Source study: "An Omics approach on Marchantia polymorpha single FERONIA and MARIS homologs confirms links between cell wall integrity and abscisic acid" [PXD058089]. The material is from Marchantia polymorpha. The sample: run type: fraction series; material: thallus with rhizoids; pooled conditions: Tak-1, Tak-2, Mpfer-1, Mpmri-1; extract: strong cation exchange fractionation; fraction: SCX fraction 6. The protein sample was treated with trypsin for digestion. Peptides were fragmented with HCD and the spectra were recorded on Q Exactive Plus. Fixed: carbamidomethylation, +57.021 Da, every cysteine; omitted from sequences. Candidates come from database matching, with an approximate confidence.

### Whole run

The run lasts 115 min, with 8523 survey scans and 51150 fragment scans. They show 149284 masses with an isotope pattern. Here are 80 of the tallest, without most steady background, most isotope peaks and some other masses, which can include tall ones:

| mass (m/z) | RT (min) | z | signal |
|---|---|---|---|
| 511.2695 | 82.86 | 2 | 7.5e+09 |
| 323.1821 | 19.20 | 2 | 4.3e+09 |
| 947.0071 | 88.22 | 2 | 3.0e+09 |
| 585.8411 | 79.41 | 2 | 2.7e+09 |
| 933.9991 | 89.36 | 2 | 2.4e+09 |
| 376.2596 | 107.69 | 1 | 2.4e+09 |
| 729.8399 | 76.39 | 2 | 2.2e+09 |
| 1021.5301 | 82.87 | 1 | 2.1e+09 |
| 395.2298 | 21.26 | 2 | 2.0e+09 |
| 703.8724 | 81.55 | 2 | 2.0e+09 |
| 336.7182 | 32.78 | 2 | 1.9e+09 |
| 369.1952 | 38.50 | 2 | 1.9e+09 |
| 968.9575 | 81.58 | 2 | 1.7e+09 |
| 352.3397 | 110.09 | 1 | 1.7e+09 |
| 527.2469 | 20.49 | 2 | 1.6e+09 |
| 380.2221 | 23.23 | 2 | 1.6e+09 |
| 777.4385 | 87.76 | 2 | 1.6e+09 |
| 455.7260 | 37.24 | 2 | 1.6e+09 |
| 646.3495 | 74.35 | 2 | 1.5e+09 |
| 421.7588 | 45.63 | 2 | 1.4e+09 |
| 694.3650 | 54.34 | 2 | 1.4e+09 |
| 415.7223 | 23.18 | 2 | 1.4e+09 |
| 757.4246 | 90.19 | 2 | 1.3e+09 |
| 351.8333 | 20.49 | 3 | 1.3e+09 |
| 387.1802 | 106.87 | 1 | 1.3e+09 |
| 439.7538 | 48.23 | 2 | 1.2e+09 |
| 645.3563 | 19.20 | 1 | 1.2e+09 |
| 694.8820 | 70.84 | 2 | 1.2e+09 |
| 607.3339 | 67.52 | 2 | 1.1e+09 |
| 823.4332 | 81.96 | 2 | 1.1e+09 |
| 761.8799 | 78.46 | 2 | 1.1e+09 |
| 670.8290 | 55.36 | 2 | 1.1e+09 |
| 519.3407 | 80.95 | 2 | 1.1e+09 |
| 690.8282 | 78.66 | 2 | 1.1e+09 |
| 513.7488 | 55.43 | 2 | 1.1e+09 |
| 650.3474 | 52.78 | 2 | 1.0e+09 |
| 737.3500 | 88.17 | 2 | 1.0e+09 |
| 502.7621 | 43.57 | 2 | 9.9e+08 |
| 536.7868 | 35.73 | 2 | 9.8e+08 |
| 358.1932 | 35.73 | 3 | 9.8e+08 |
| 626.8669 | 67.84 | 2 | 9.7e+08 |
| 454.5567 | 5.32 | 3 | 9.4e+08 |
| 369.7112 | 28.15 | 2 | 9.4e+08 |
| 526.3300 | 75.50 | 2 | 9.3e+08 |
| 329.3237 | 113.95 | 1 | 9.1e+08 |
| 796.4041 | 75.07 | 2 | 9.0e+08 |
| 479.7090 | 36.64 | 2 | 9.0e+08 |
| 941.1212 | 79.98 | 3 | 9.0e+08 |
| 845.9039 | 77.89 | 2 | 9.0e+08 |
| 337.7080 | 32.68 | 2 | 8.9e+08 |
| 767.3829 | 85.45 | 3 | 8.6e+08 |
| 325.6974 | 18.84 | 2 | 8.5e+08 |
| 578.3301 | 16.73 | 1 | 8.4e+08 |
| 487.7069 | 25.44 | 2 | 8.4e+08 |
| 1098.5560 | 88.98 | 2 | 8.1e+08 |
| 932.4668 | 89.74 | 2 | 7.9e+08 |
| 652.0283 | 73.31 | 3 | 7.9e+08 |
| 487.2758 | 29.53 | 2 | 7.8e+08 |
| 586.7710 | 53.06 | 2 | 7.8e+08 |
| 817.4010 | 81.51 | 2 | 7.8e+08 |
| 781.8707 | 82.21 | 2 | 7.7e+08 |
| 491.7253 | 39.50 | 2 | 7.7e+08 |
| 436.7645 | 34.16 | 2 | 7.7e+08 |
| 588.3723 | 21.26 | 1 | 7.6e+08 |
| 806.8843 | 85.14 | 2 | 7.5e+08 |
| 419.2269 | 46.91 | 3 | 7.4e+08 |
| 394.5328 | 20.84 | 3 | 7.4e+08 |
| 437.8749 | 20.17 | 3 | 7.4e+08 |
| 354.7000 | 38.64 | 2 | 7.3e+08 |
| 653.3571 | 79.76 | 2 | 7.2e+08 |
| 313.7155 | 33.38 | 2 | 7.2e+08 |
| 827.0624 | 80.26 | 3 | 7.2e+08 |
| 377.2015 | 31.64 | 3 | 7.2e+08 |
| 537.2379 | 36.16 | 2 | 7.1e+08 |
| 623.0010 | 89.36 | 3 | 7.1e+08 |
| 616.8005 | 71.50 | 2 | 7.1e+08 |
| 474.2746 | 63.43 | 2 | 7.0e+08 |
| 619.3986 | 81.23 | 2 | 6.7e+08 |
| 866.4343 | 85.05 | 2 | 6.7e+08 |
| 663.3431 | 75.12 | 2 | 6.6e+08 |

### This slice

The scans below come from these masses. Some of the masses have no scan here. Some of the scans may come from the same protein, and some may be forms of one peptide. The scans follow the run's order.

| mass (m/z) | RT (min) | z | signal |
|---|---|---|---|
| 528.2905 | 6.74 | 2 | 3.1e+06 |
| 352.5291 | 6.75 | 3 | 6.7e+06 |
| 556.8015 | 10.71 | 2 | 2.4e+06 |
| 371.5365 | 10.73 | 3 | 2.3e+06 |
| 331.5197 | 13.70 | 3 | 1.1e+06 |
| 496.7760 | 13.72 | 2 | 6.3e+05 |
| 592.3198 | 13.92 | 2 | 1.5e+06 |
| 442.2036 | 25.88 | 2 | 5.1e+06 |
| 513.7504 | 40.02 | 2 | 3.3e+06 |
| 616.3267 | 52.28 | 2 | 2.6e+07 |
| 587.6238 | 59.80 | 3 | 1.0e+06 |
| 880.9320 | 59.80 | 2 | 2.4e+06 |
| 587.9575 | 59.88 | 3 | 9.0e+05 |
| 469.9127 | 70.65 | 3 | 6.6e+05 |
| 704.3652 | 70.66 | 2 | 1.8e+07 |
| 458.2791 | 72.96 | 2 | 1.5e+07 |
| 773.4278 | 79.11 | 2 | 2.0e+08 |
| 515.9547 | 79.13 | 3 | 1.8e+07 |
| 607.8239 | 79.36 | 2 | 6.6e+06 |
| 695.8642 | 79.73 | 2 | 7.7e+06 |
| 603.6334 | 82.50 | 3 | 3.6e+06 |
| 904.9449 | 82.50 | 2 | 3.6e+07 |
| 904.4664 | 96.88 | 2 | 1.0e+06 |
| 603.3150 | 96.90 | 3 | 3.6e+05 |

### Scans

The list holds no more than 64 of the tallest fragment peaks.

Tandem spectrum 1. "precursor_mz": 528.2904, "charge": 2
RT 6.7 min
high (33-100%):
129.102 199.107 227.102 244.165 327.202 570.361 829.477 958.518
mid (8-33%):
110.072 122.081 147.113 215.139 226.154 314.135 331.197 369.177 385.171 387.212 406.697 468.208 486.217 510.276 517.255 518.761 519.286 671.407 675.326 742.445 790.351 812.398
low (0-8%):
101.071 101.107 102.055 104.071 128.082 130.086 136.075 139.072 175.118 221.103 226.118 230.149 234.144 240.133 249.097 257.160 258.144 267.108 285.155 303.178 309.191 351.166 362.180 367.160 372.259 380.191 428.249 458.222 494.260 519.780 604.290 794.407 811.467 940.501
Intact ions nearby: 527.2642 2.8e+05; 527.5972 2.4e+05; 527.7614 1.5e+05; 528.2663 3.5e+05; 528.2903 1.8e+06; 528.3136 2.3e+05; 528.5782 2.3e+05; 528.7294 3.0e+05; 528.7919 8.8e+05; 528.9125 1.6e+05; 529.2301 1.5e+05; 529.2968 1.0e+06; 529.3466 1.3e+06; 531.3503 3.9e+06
Interpretation: PESATPTKPK
Posterior probability: 99%
Source protein: heme oxygenase (biliverdin-producing) (Mp_6g10740, A0AAF6BQP6)
Labelled peaks: 147.11: y1 +K, 244.17: y2 +P, 372.26: y3 +K, 570.36: y5 +PT, 671.41: y6 +T, 742.45: y7 +A, 829.48: y8 +S, 958.52: y9 +E, 227.10: b2 +PE, 314.14: b3 +S, 385.17: b4 +A, 486.22: b5 +T, 129.10: y1-18, 130.09: y1-17, 226.15: y2-18, 327.20: y6-18^2+, 811.47: y8-18, 940.50: y9-18, 367.16: b4-18, 468.21: b5-18, 794.41: b8-18, 199.11: a2, 458.22: a5, 519.29: prec-18^2+, 519.78: prec-17^2+, 230.15: TK internal, 428.25: TPTK internal, 101.11: K immonium, 102.06: E immonium

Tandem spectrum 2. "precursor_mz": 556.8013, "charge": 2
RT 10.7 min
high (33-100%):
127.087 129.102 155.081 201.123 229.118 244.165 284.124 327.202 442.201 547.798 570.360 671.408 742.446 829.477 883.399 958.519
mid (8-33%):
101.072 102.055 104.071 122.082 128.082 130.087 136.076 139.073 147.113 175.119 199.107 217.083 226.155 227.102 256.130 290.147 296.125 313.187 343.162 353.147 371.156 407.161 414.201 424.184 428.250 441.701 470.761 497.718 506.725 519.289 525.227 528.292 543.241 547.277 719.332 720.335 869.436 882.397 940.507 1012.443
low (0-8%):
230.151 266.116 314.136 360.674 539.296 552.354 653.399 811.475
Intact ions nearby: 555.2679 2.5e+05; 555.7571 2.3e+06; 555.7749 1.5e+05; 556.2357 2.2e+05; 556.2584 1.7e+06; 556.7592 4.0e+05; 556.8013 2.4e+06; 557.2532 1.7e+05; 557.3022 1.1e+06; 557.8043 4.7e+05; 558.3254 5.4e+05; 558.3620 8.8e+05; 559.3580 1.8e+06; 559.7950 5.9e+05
Compared with scan 1, this peptide measures about 57.02 Da heavier. The peaks in common include that scan's y1, y2, y5, y6, y7, y8 and y9. Moved by the same mass: scan 1's b2 to 284.12 (b3 here), b3 to 371.16 (b4 here), b5 to 543.24 (b6 here).
Interpretation: GPESATPTKPK
Posterior probability: 99%
Source protein: heme oxygenase (biliverdin-producing) (Mp_6g10740, A0AAF6BQP6)
Labelled peaks: 147.11: y1 +K, 244.17: y2 +P, 570.36: y5 +PTK, 671.41: y6 +T, 742.45: y7 +A, 829.48: y8 +S, 958.52: y9 +E, 528.29: y10^2+ +P, 155.08: b2 +GP, 284.12: b3 +E, 371.16: b4 +S, 543.24: b6 +AT, 869.44: b9 +PTK, 129.10: y1-18, 130.09: y1-17, 226.16: y2-18, 552.35: y5-18, 653.40: y6-18, 327.20: y6-18^2+, 811.48: y8-18, 940.51: y9-18, 470.76: y9-18^2+, 519.29: y10-18^2+, 266.12: b3-18, 353.15: b4-18, 424.18: b5-18, 525.23: b6-18, 127.09: a2, 256.13: a3, 343.16: a4, 547.80: prec-18^2+, 199.11: TP internal, 217.08: ES internal, 227.10: PE internal, 230.15: TK internal, 296.13: PES-18 internal, 314.14: PES internal, 428.25: TPTK internal, 102.06: E immonium

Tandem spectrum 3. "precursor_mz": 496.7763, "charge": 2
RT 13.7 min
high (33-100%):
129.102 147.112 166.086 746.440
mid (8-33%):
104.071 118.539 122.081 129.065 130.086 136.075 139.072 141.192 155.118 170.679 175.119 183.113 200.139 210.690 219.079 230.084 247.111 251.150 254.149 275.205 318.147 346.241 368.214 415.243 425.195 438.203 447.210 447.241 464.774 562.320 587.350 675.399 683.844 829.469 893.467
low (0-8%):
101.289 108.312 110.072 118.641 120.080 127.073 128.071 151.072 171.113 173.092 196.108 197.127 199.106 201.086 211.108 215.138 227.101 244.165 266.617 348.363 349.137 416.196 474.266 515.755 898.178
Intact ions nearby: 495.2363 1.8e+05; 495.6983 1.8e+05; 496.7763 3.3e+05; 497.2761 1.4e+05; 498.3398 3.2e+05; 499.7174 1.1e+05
Interpretation: VM[Oxidation]ALTDAKK
Posterior probability: 99%
Source protein: Probable alanine--tRNA ligase, chloroplastic (AXG93_1864s1150, A0A176WPA5)
Labelled peaks: 147.11: y1 +K, 275.21: y2 +K, 346.24: y3 +A, 562.32: y5 +TD, 675.40: y6 +L, 746.44: y7 +A, 893.47: y8 +M[Oxidation], 447.24: y8^2+, 247.11: b2 +VM[Oxidation], 318.15: b3 +A, 129.10: y1-18, 130.09: y1-17, 829.47: y8-64, 415.24: y8-64^2+, 183.11: b2-64, 254.15: b3-64, 464.77: prec-64^2+

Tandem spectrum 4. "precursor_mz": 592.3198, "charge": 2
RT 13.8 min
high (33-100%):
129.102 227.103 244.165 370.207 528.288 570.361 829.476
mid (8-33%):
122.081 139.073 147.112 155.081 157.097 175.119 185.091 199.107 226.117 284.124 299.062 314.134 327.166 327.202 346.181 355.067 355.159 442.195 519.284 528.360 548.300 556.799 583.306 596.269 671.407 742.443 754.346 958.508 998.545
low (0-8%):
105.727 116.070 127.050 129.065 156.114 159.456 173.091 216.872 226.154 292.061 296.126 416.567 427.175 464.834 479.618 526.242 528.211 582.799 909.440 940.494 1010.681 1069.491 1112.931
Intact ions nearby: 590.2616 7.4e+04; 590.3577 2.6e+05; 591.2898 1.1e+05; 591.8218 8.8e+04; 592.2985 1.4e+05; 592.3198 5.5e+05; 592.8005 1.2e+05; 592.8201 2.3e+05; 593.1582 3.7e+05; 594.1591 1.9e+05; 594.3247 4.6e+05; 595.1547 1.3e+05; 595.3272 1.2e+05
Compared with scan 2, the neutral mass is about 71.04 Da heavier. The peaks in common include scan 2's y1, y2, y5, y6, y7, y8, y9 and y10^2+. Moved by the same mass: that scan's b2 to 226.12 (b3 here), b3 to 355.16 (b4 here), b4 to 442.20 (b5 here).
Interpretation: AGPESATPTKPK
Posterior probability: 99%
Source protein: heme oxygenase (biliverdin-producing) (Mp_6g10740, A0AAF6BQP6)
Labelled peaks: 147.11: y1 +K, 244.17: y2 +P, 570.36: y5 +PTK, 671.41: y6 +T, 742.44: y7 +A, 829.48: y8 +S, 958.51: y9 +E, 528.29: y10^2+ +P, 556.80: y11^2+ +G, 129.07: b2 +AG, 226.12: b3 +P, 355.16: b4 +E, 442.20: b5 +S, 129.10: y1-18, 226.15: y2-18, 327.20: y6-18^2+, 519.28: y10-18^2+, 596.27: b7-18, 327.17: a4, 583.31: prec-18^2+, 155.08: GP internal, 173.09: AT internal, 199.11: TP internal, 227.10: PE internal, 284.12: GPE internal, 314.13: PES internal

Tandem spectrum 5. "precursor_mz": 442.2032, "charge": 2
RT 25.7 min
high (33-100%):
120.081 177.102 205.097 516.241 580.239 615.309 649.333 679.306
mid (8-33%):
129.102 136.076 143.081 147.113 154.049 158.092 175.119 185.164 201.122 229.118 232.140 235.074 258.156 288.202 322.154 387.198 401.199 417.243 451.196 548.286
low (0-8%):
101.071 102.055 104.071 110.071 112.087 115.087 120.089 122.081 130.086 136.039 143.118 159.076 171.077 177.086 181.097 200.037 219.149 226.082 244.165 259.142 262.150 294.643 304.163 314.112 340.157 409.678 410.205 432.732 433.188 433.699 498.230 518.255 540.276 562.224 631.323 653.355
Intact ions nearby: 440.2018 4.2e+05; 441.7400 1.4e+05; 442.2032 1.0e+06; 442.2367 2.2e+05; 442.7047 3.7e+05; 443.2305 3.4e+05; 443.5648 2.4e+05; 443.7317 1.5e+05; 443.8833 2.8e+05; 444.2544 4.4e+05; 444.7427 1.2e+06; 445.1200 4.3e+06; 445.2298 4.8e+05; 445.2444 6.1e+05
Interpretation: GFVEEM[Oxidation]R
Posterior probability: 98%
Source protein: heme oxygenase (biliverdin-producing) (Mp_6g10740, A0AAF6BQP6)
Labelled peaks: 175.12: y1 +R, 322.15: y2 +M[Oxidation], 451.20: y3 +E, 580.24: y4 +E, 679.31: y5 +V, 340.16: y5^2+, 205.10: b2 +GF, 304.16: b3 +V, 158.09: y1-17, 258.16: y2-64, 387.20: y3-64, 433.19: y3-18, 516.24: y4-64, 562.22: y4-18, 615.31: y5-64, 177.10: a2, 410.21: prec-64^2+, 201.12: VE-28 internal, 229.12: VE internal, 102.06: E immonium, 112.09: R-17 immonium, 120.08: F immonium

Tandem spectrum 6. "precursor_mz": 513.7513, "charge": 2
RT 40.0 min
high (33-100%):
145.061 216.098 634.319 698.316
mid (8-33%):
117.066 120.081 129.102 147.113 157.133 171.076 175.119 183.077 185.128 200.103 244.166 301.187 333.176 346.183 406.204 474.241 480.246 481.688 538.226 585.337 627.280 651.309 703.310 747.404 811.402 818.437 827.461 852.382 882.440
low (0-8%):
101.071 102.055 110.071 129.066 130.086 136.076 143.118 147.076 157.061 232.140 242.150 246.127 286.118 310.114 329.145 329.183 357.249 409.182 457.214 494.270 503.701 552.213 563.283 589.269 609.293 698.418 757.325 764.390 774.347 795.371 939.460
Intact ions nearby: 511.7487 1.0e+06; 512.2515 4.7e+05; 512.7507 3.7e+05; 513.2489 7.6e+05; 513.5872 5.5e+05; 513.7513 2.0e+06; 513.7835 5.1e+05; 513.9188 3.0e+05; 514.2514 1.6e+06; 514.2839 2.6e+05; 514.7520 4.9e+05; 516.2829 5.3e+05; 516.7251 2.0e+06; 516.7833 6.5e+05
Interpretation: SGAIAM[Oxidation]FGEK
Posterior probability: 99%
Source protein: Probable alanine--tRNA ligase, chloroplastic (AXG93_1864s1150, A0A176WPA5)
Labelled peaks: 147.11: y1 +K, 333.18: y3 +GE, 480.25: y4 +F, 627.28: y5 +M[Oxidation], 698.32: y6 +A, 811.40: y7 +I, 406.20: y7^2+, 882.44: y8 +A, 939.46: y9 +G, 145.06: b2 +SG, 216.10: b3 +A, 329.18: b4 +I, 129.10: y1-18, 130.09: y1-17, 563.28: y5-64, 634.32: y6-64, 747.40: y7-64, 818.44: y8-64, 117.07: a2, 301.19: a4, 101.07: GA-28 internal, 129.07: GA internal, 157.13: AI-28 internal, 185.13: AI internal, 242.15: GAI internal, 102.06: E immonium, 120.08: F immonium

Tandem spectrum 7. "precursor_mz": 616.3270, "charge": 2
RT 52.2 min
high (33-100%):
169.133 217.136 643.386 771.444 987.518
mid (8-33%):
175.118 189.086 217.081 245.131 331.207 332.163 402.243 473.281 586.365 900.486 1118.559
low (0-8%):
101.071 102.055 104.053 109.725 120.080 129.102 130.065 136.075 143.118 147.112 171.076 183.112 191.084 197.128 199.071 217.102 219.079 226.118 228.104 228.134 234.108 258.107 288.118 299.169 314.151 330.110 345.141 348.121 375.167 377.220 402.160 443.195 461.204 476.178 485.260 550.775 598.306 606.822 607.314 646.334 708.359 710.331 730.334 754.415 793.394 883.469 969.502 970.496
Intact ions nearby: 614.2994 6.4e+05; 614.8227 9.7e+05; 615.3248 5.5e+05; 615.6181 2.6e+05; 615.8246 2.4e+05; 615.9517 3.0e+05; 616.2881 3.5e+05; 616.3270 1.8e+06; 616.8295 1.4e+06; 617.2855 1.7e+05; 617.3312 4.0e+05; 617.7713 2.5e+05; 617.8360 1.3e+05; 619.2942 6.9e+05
Interpretation: IMSEQGIAAGVR
Posterior probability: 99%
Source protein: Probable alanine--tRNA ligase, chloroplastic (AXG93_1864s1150, A0A176WPA5)
Labelled peaks: 175.12: y1 +R, 331.21: y3 +GV, 402.24: y4 +A, 473.28: y5 +A, 586.37: y6 +I, 643.39: y7 +G, 771.44: y8 +Q, 900.49: y9 +E, 987.52: y10 +S, 1118.56: y11 +M, 245.13: b2 +IM, 332.16: b3 +S, 461.20: b4 +E, 754.42: y8-17, 969.50: y10-18, 970.50: y10-17, 485.26: y10-18^2+, 550.78: y11-18^2+, 314.15: b3-18, 443.20: b4-18, 217.14: a2, 607.31: prec-18^2+, 189.09: SE-28 internal, 191.08: MS-28 internal, 199.07: SE-18 internal, 217.08: SE internal, 219.08: MS internal, 228.13: AGV internal, 258.11: EQ internal, 299.17: QGI internal, 330.11: MSE-18 internal, 345.14: SEQ internal, 348.12: MSE internal, 402.16: SEQG internal, 476.18: MSEQ internal, 101.07: Q immonium, 102.06: E immonium, 104.05: M immonium

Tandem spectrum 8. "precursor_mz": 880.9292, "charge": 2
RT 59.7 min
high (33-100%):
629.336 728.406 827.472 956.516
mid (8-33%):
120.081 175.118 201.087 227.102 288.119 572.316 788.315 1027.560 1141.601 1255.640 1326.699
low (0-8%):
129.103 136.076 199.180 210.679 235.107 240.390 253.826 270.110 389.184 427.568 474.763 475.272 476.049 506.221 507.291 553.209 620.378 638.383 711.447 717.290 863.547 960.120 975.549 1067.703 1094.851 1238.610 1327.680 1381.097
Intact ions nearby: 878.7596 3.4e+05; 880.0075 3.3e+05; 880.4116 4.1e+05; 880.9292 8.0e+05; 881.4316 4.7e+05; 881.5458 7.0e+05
Interpretation: AESFANNAEVVGPSNVR
Posterior probability: 99%
Source protein: Probable alanine--tRNA ligase, chloroplastic (AXG93_1864s1150, A0A176WPA5)
Labelled peaks: 175.12: y1 +R, 572.32: y5, 629.34: y6 +G, 728.41: y7 +V, 827.47: y8 +V, 956.52: y9 +E, 1027.56: y10 +A, 1141.60: y11 +N, 1255.64: y12 +N, 201.09: b2 +AE, 288.12: b3 +S, 506.22: b5 +FA, 1238.61: y12-17, 270.11: b3-18, 717.29: b7-17, 788.32: b8-17, 235.11: SF internal, 120.08: F immonium

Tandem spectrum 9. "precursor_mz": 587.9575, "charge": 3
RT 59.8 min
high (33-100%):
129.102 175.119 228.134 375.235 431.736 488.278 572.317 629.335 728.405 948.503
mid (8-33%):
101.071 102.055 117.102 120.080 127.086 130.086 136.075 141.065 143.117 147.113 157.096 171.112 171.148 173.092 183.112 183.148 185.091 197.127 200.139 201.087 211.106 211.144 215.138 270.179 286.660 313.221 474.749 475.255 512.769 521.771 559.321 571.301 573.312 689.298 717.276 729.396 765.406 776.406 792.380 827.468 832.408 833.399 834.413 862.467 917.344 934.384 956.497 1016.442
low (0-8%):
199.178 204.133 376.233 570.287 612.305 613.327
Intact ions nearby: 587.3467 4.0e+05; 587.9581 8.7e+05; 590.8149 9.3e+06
Interpretation: AESFANNAEVVGPSNVR isolated at M+1
Posterior probability: 99%
Source protein: Probable alanine--tRNA ligase, chloroplastic (AXG93_1864s1150, A0A176WPA5)
Labelled peaks: 175.12: y1 +R, 475.26: y4 +SNV, 572.32: y5 +P, 286.66: y5^2+, 629.34: y6 +G, 728.41: y7 +V, 827.47: y8 +V, 956.50: y9 +E, 571.30: y11^2+ +NA, 201.09: b2 +AE, 934.38: b9, 612.31: y6-17, 717.28: b7-17, 1016.44: b10-17, 173.09: a2, 102.06: E immonium, 120.08: F immonium

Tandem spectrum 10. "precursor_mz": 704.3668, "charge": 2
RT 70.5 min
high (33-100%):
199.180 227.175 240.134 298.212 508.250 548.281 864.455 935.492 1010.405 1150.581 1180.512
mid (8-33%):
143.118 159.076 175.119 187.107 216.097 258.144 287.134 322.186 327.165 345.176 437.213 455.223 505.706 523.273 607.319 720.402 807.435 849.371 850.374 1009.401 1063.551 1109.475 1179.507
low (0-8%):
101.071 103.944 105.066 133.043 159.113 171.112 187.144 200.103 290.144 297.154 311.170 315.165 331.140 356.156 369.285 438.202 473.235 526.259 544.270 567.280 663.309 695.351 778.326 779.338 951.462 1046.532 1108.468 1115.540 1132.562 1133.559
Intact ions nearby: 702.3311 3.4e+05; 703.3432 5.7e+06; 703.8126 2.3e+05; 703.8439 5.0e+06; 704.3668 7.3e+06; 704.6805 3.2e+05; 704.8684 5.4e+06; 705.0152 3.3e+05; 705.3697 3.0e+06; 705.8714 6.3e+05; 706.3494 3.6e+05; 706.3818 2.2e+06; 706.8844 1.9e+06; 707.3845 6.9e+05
Interpretation: ASVSQAGSLVAFDR
Posterior probability: 99%
Source protein: Probable alanine--tRNA ligase, chloroplastic (AXG93_1864s1150, A0A176WPA5)
Labelled peaks: 175.12: y1 +R, 290.14: y2 +D, 437.21: y3 +F, 508.25: y4 +A, 607.32: y5 +V, 720.40: y6 +L, 807.44: y7 +S, 864.46: y8 +G, 935.49: y9 +A, 1063.55: y10 +Q, 1150.58: y11 +S, 159.08: b2 +AS, 258.14: b3 +V, 345.18: b4 +S, 473.24: b5 +Q, 544.27: b6 +A, 1046.53: y10-17, 523.27: y10-18^2+, 1132.56: y11-18, 1133.56: y11-17, 567.28: y11-17^2+, 240.13: b3-18, 327.17: b4-18, 455.22: b5-18, 526.26: b6-18, 143.12: VA-28 internal, 159.11: SV-28 internal, 171.11: VA internal, 187.11: SV internal, 200.10: QA internal, 216.10: SQ internal, 287.13: SQA internal, 297.15: VSQ-18 internal, 315.17: VSQ internal, 101.07: Q immonium

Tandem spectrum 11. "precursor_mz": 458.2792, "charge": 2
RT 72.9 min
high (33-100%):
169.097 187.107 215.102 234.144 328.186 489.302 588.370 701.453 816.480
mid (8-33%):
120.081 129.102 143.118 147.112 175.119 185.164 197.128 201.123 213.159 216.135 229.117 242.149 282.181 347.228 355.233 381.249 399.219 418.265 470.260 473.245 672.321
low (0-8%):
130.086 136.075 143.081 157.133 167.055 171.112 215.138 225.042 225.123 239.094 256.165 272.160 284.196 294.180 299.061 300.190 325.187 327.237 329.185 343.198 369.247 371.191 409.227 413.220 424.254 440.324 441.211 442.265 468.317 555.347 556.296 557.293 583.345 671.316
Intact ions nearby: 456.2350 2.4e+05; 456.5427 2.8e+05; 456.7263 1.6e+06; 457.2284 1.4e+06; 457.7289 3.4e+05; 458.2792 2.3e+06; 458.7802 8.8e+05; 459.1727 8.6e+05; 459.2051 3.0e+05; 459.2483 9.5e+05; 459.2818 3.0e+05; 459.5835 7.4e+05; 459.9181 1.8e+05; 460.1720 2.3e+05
Interpretation: VDLVAALSK
Posterior probability: 99%
Source protein: Probable alanine--tRNA ligase, chloroplastic (AXG93_1864s1150, A0A176WPA5)
Labelled peaks: 147.11: y1 +K, 234.14: y2 +S, 347.23: y3 +L, 418.27: y4 +A, 489.30: y5 +A, 588.37: y6 +V, 701.45: y7 +L, 816.48: y8 +D, 215.10: b2 +VD, 328.19: b3 +L, 129.10: y1-18, 130.09: y1-17, 216.14: y2-18, 201.12: y4-17^2+, 187.11: a2, 300.19: a3, 143.08: AA internal, 143.12: VA-28 internal, 171.11: VA internal, 185.16: LV-28 internal, 213.16: LV internal, 229.12: DL internal, 242.15: VAA internal, 256.17: AAL internal, 272.16: ALS internal, 284.20: LVA internal, 343.20: AALS internal, 355.23: LVAA internal

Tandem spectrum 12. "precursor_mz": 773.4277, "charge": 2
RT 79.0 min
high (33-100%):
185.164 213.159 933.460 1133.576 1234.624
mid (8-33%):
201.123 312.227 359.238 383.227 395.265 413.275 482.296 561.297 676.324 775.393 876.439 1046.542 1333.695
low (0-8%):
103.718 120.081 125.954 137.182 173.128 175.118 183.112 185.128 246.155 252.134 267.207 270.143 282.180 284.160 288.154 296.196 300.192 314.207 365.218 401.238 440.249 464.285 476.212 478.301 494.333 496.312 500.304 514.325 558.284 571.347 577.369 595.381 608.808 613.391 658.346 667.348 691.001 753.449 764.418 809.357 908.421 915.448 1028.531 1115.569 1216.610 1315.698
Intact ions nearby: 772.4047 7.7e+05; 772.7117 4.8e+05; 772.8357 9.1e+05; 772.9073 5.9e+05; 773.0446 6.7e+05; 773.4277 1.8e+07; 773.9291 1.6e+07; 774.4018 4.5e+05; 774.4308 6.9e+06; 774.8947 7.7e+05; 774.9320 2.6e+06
Interpretation: VLVTSLGTVDSDALR
Posterior probability: 99%
Source protein: Probable alanine--tRNA ligase, chloroplastic (AXG93_1864s1150, A0A176WPA5)
Labelled peaks: 175.12: y1 +R, 359.24: y3 +AL, 561.30: y5 +SD, 676.32: y6 +D, 775.39: y7 +V, 876.44: y8 +T, 933.46: y9 +G, 1046.54: y10 +L, 1133.58: y11 +S, 1234.62: y12 +T, 1333.70: y13 +V, 667.35: y13^2+, 213.16: b2 +VL, 312.23: b3 +V, 413.28: b4 +T, 500.30: b5 +S, 613.39: b6 +L, 915.45: y9-18, 1028.53: y10-18, 1115.57: y11-18, 558.28: y11-18^2+, 1216.61: y12-18, 608.81: y12-18^2+, 658.35: y13-18^2+, 395.27: b4-18, 482.30: b5-18, 595.38: b6-18, 753.45: b8-18, 185.16: a2, 764.42: prec-18^2+, 173.13: VT-28 internal, 183.11: VT-18 internal, 185.13: AL internal, 201.12: VT internal, 270.14: VTS-18 internal, 288.15: VTS internal, 296.20: LVT-18 internal, 314.21: LVT internal, 401.24: LVTS internal

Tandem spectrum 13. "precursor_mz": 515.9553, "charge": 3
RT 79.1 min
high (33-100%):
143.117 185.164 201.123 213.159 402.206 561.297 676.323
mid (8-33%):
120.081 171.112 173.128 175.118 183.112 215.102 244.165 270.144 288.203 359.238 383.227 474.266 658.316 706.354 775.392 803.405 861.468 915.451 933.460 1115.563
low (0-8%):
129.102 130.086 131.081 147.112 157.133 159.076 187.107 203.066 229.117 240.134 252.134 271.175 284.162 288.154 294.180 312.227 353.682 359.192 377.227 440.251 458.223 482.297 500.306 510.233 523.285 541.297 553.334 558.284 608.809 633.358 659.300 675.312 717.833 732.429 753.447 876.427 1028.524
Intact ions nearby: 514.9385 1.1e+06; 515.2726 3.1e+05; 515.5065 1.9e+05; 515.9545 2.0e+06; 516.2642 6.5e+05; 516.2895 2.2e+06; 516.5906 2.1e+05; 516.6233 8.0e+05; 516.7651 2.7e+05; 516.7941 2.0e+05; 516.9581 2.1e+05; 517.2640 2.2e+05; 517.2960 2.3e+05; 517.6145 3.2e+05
Same neutral mass as scan 12, at another charge and at about the same time. Recurring here: scan 12's b3, b5, y1, y3, y5, y6, y7 and y9.
Interpretation: VLVTSLGTVDSDALR
Posterior probability: 99%
Source protein: Probable alanine--tRNA ligase, chloroplastic (AXG93_1864s1150, A0A176WPA5)
Labelled peaks: 175.12: y1 +R, 288.20: y2 +L, 359.24: y3 +A, 474.27: y4 +D, 561.30: y5 +S, 676.32: y6 +D, 775.39: y7 +V, 933.46: y9 +GT, 213.16: b2 +VL, 312.23: b3 +V, 500.31: b5 +TS, 271.18: y2-17, 658.32: y6-18, 659.30: y6-17, 915.45: y9-18, 458.22: y9-18^2+, 1028.52: y10-18, 1115.56: y11-18, 558.28: y11-18^2+, 608.81: y12-18^2+, 482.30: b5-18, 753.45: b8-18, 185.16: a2, 131.08: GT-28 internal, 143.12: LG-28 internal, 159.08: GT internal, 171.11: LG internal, 173.13: VT-28 internal, 183.11: VT-18 internal, 187.11: VD-28 internal, 201.12: VT internal, 203.07: DS internal, 215.10: VD internal, 270.14: VTS-18 internal, 288.15: VTS internal, 359.19: TSLG internal

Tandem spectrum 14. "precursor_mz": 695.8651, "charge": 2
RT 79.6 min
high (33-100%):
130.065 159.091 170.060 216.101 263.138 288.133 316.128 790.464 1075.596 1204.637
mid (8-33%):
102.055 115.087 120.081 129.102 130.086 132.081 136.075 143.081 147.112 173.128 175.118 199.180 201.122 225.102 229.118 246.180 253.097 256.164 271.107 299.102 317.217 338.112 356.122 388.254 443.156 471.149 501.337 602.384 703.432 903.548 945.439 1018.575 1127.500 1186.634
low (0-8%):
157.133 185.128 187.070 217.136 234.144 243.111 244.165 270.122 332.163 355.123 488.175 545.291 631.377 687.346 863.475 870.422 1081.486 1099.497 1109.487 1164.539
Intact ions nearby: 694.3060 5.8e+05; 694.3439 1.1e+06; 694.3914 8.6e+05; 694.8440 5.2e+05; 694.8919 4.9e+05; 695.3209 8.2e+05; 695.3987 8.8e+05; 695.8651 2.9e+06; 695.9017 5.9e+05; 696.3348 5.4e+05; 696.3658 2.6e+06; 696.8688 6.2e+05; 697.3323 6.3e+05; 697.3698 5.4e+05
Interpretation: WEGDLSTTLAAVK
Posterior probability: 99%
Source protein: heme oxygenase (biliverdin-producing) (Mp_6g10740, A0AAF6BQP6)
Labelled peaks: 147.11: y1 +K, 246.18: y2 +V, 317.22: y3 +A, 388.25: y4 +A, 501.34: y5 +L, 602.38: y6 +T, 703.43: y7 +T, 790.46: y8 +S, 903.55: y9 +L, 1018.58: y10 +D, 1075.60: y11 +G, 1204.64: y12 +E, 316.13: b2 +WE, 488.18: b4 +GD, 129.10: y1-18, 130.09: y1-17, 1186.63: y12-18, 288.13: a2, 687.35: prec-17^2+, 115.09: AA-28 internal, 143.08: AA internal, 157.13: LA-28 internal, 173.13: LS-28 internal, 185.13: LA internal, 187.07: EG internal, 201.12: LS internal, 229.12: DL internal, 256.16: LAA internal, 102.06: E immonium, 159.09: W immonium

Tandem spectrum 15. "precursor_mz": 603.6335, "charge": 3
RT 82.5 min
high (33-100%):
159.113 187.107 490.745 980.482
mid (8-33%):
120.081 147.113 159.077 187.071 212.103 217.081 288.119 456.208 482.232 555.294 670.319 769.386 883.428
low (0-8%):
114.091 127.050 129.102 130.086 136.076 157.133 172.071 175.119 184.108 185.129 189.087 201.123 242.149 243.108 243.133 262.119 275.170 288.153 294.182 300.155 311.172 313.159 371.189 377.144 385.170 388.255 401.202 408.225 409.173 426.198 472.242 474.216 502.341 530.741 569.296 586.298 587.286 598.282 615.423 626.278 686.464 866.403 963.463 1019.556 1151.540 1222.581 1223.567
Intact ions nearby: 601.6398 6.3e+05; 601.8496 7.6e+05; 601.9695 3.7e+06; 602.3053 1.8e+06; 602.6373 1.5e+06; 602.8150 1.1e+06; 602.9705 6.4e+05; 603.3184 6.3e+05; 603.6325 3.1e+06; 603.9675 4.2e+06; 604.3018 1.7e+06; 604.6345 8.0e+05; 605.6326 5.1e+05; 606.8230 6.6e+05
Interpretation: SVTDALAGNPNVDFNFK
Posterior probability: 99%
Source protein: Ycf54-like protein (AXG93_2931s1720, A0A176VVZ6)
Labelled peaks: 147.11: y1 +K, 294.18: y2 +F, 408.23: y3 +N, 555.29: y4 +F, 670.32: y5 +D, 769.39: y6 +V, 883.43: y7 +N, 980.48: y8 +P, 490.75: y8^2+, 1151.54: y10 +GN, 1222.58: y11 +A, 187.11: b2 +SV, 288.15: b3 +T, 474.22: b5 +DA, 129.10: y1-18, 130.09: y1-17, 866.40: y7-17, 963.46: y8-17, 482.23: y8-17^2+, 385.17: b4-18, 456.21: b5-18, 569.30: b6-18, 159.11: a2, 157.13: AL-28 internal, 159.08: DA-28 internal, 172.07: GN internal, 184.11: NP-28 internal, 185.13: AL internal, 187.07: DA internal, 189.09: TD-28 internal, 201.12: VT internal, 212.10: NP internal, 217.08: TD internal, 242.15: LAG internal, 243.11: AGN internal, 262.12: FN internal, 288.12: TDA internal, 300.16: DAL internal, 311.17: PNV internal, 371.19: DALA internal, 377.14: DFN internal, 401.20: TDAL internal, 426.20: PNVD internal, 120.08: F immonium

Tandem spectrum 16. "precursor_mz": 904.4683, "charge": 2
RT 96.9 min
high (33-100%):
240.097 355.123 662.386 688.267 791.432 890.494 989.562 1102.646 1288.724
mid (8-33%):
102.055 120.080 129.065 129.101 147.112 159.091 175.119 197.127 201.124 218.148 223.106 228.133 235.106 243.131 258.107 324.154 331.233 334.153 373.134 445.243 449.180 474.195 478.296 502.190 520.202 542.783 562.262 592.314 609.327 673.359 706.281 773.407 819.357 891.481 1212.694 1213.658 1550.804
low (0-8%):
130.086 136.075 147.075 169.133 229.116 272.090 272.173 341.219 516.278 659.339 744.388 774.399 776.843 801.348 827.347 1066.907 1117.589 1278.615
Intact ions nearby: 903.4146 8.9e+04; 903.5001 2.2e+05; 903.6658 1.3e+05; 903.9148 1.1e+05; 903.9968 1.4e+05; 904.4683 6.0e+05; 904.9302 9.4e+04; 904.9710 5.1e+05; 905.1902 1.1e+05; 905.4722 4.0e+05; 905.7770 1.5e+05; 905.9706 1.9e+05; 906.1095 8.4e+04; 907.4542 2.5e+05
Interpretation: EQDFWLVVEPSFLAK
Posterior probability: 99%
Source protein: Ycf54-like protein (AXG93_2931s1720, A0A176VVZ6)
Labelled peaks: 147.11: y1 +K, 218.15: y2 +A, 331.23: y3 +L, 478.30: y4 +F, 662.39: y6 +PS, 791.43: y7 +E, 890.49: y8 +V, 989.56: y9 +V, 1102.65: y10 +L, 1288.72: y11 +W, 1550.80: y13 +DF, 258.11: b2 +EQ, 373.13: b3 +D, 520.20: b4 +F, 706.28: b5 +W, 819.36: b6 +L, 129.10: y1-18, 130.09: y1-17, 201.12: y2-17, 773.41: y7-18, 774.40: y7-17, 240.10: b2-18, 355.12: b3-18, 502.19: b4-18, 688.27: b5-18, 801.35: b6-18, 102.06: a1, 229.12: VE internal, 235.11: SF internal, 334.15: FW internal, 445.24: PSFL internal, 449.18: DFW internal, 516.28: PSFLA internal, 562.26: DFWL internal, 120.08: F immonium, 159.09: W immonium

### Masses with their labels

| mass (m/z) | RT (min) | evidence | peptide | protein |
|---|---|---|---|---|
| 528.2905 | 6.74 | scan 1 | PESATPTKPK | heme oxygenase (biliverdin-producing) (A0AAF6BQP6) |
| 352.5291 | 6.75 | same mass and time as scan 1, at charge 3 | PESATPTKPK | heme oxygenase (biliverdin-producing) (A0AAF6BQP6) |
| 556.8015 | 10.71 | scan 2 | GPESATPTKPK | heme oxygenase (biliverdin-producing) (A0AAF6BQP6) |
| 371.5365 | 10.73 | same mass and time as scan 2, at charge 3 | GPESATPTKPK | heme oxygenase (biliverdin-producing) (A0AAF6BQP6) |
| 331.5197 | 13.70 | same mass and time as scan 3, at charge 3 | VM[Oxidation]ALTDAKK | Probable alanine--tRNA ligase, chloroplastic (A0A176WPA5) |
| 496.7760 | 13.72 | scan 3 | VM[Oxidation]ALTDAKK | Probable alanine--tRNA ligase, chloroplastic (A0A176WPA5) |
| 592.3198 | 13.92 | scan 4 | AGPESATPTKPK | heme oxygenase (biliverdin-producing) (A0AAF6BQP6) |
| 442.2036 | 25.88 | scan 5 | GFVEEM[Oxidation]R | heme oxygenase (biliverdin-producing) (A0AAF6BQP6) |
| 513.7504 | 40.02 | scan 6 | SGAIAM[Oxidation]FGEK | Probable alanine--tRNA ligase, chloroplastic (A0A176WPA5) |
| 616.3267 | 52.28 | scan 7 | IMSEQGIAAGVR | Probable alanine--tRNA ligase, chloroplastic (A0A176WPA5) |
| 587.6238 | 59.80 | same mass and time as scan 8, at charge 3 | AESFANNAEVVGPSNVR | Probable alanine--tRNA ligase, chloroplastic (A0A176WPA5) |
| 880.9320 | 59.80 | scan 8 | AESFANNAEVVGPSNVR | Probable alanine--tRNA ligase, chloroplastic (A0A176WPA5) |
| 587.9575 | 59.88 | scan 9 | AESFANNAEVVGPSNVR isolated at M+1 | Probable alanine--tRNA ligase, chloroplastic (A0A176WPA5) |
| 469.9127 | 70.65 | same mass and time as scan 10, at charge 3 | ASVSQAGSLVAFDR | Probable alanine--tRNA ligase, chloroplastic (A0A176WPA5) |
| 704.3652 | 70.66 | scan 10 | ASVSQAGSLVAFDR | Probable alanine--tRNA ligase, chloroplastic (A0A176WPA5) |
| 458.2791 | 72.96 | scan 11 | VDLVAALSK | Probable alanine--tRNA ligase, chloroplastic (A0A176WPA5) |
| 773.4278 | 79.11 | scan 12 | VLVTSLGTVDSDALR | Probable alanine--tRNA ligase, chloroplastic (A0A176WPA5) |
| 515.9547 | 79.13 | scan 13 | VLVTSLGTVDSDALR | Probable alanine--tRNA ligase, chloroplastic (A0A176WPA5) |
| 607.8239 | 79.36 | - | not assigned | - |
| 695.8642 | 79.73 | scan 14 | WEGDLSTTLAAVK | heme oxygenase (biliverdin-producing) (A0AAF6BQP6) |
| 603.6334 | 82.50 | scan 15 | SVTDALAGNPNVDFNFK | Ycf54-like protein (A0A176VVZ6) |
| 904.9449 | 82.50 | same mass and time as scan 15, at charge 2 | SVTDALAGNPNVDFNFK | Ycf54-like protein (A0A176VVZ6) |
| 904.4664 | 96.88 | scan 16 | EQDFWLVVEPSFLAK | Ycf54-like protein (A0A176VVZ6) |
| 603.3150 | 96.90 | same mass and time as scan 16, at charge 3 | EQDFWLVVEPSFLAK | Ycf54-like protein (A0A176VVZ6) |

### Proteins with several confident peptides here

- Scans 1, 2, 4, 5 and 14: 5 peptides of heme oxygenase (biliverdin-producing) (Mp_6g10740, A0AAF6BQP6). These scans cover residues 89-100, 109-115 and 265-277 of its 315 residues.
- Scans 3, 6, 7, 8, 9, 10, 11, 12 and 13: 7 peptides of Probable alanine--tRNA ligase, chloroplastic (AXG93_1864s1150, A0A176WPA5). These scans cover residues 680-693, 730-748, 782-793, 858-889 and 974-982 of its 984 residues.
- Scans 15 and 16: 2 peptides of Ycf54-like protein (AXG93_2931s1720, A0A176VVZ6). These scans cover residues 270-284 and 326-342 of its 368 residues.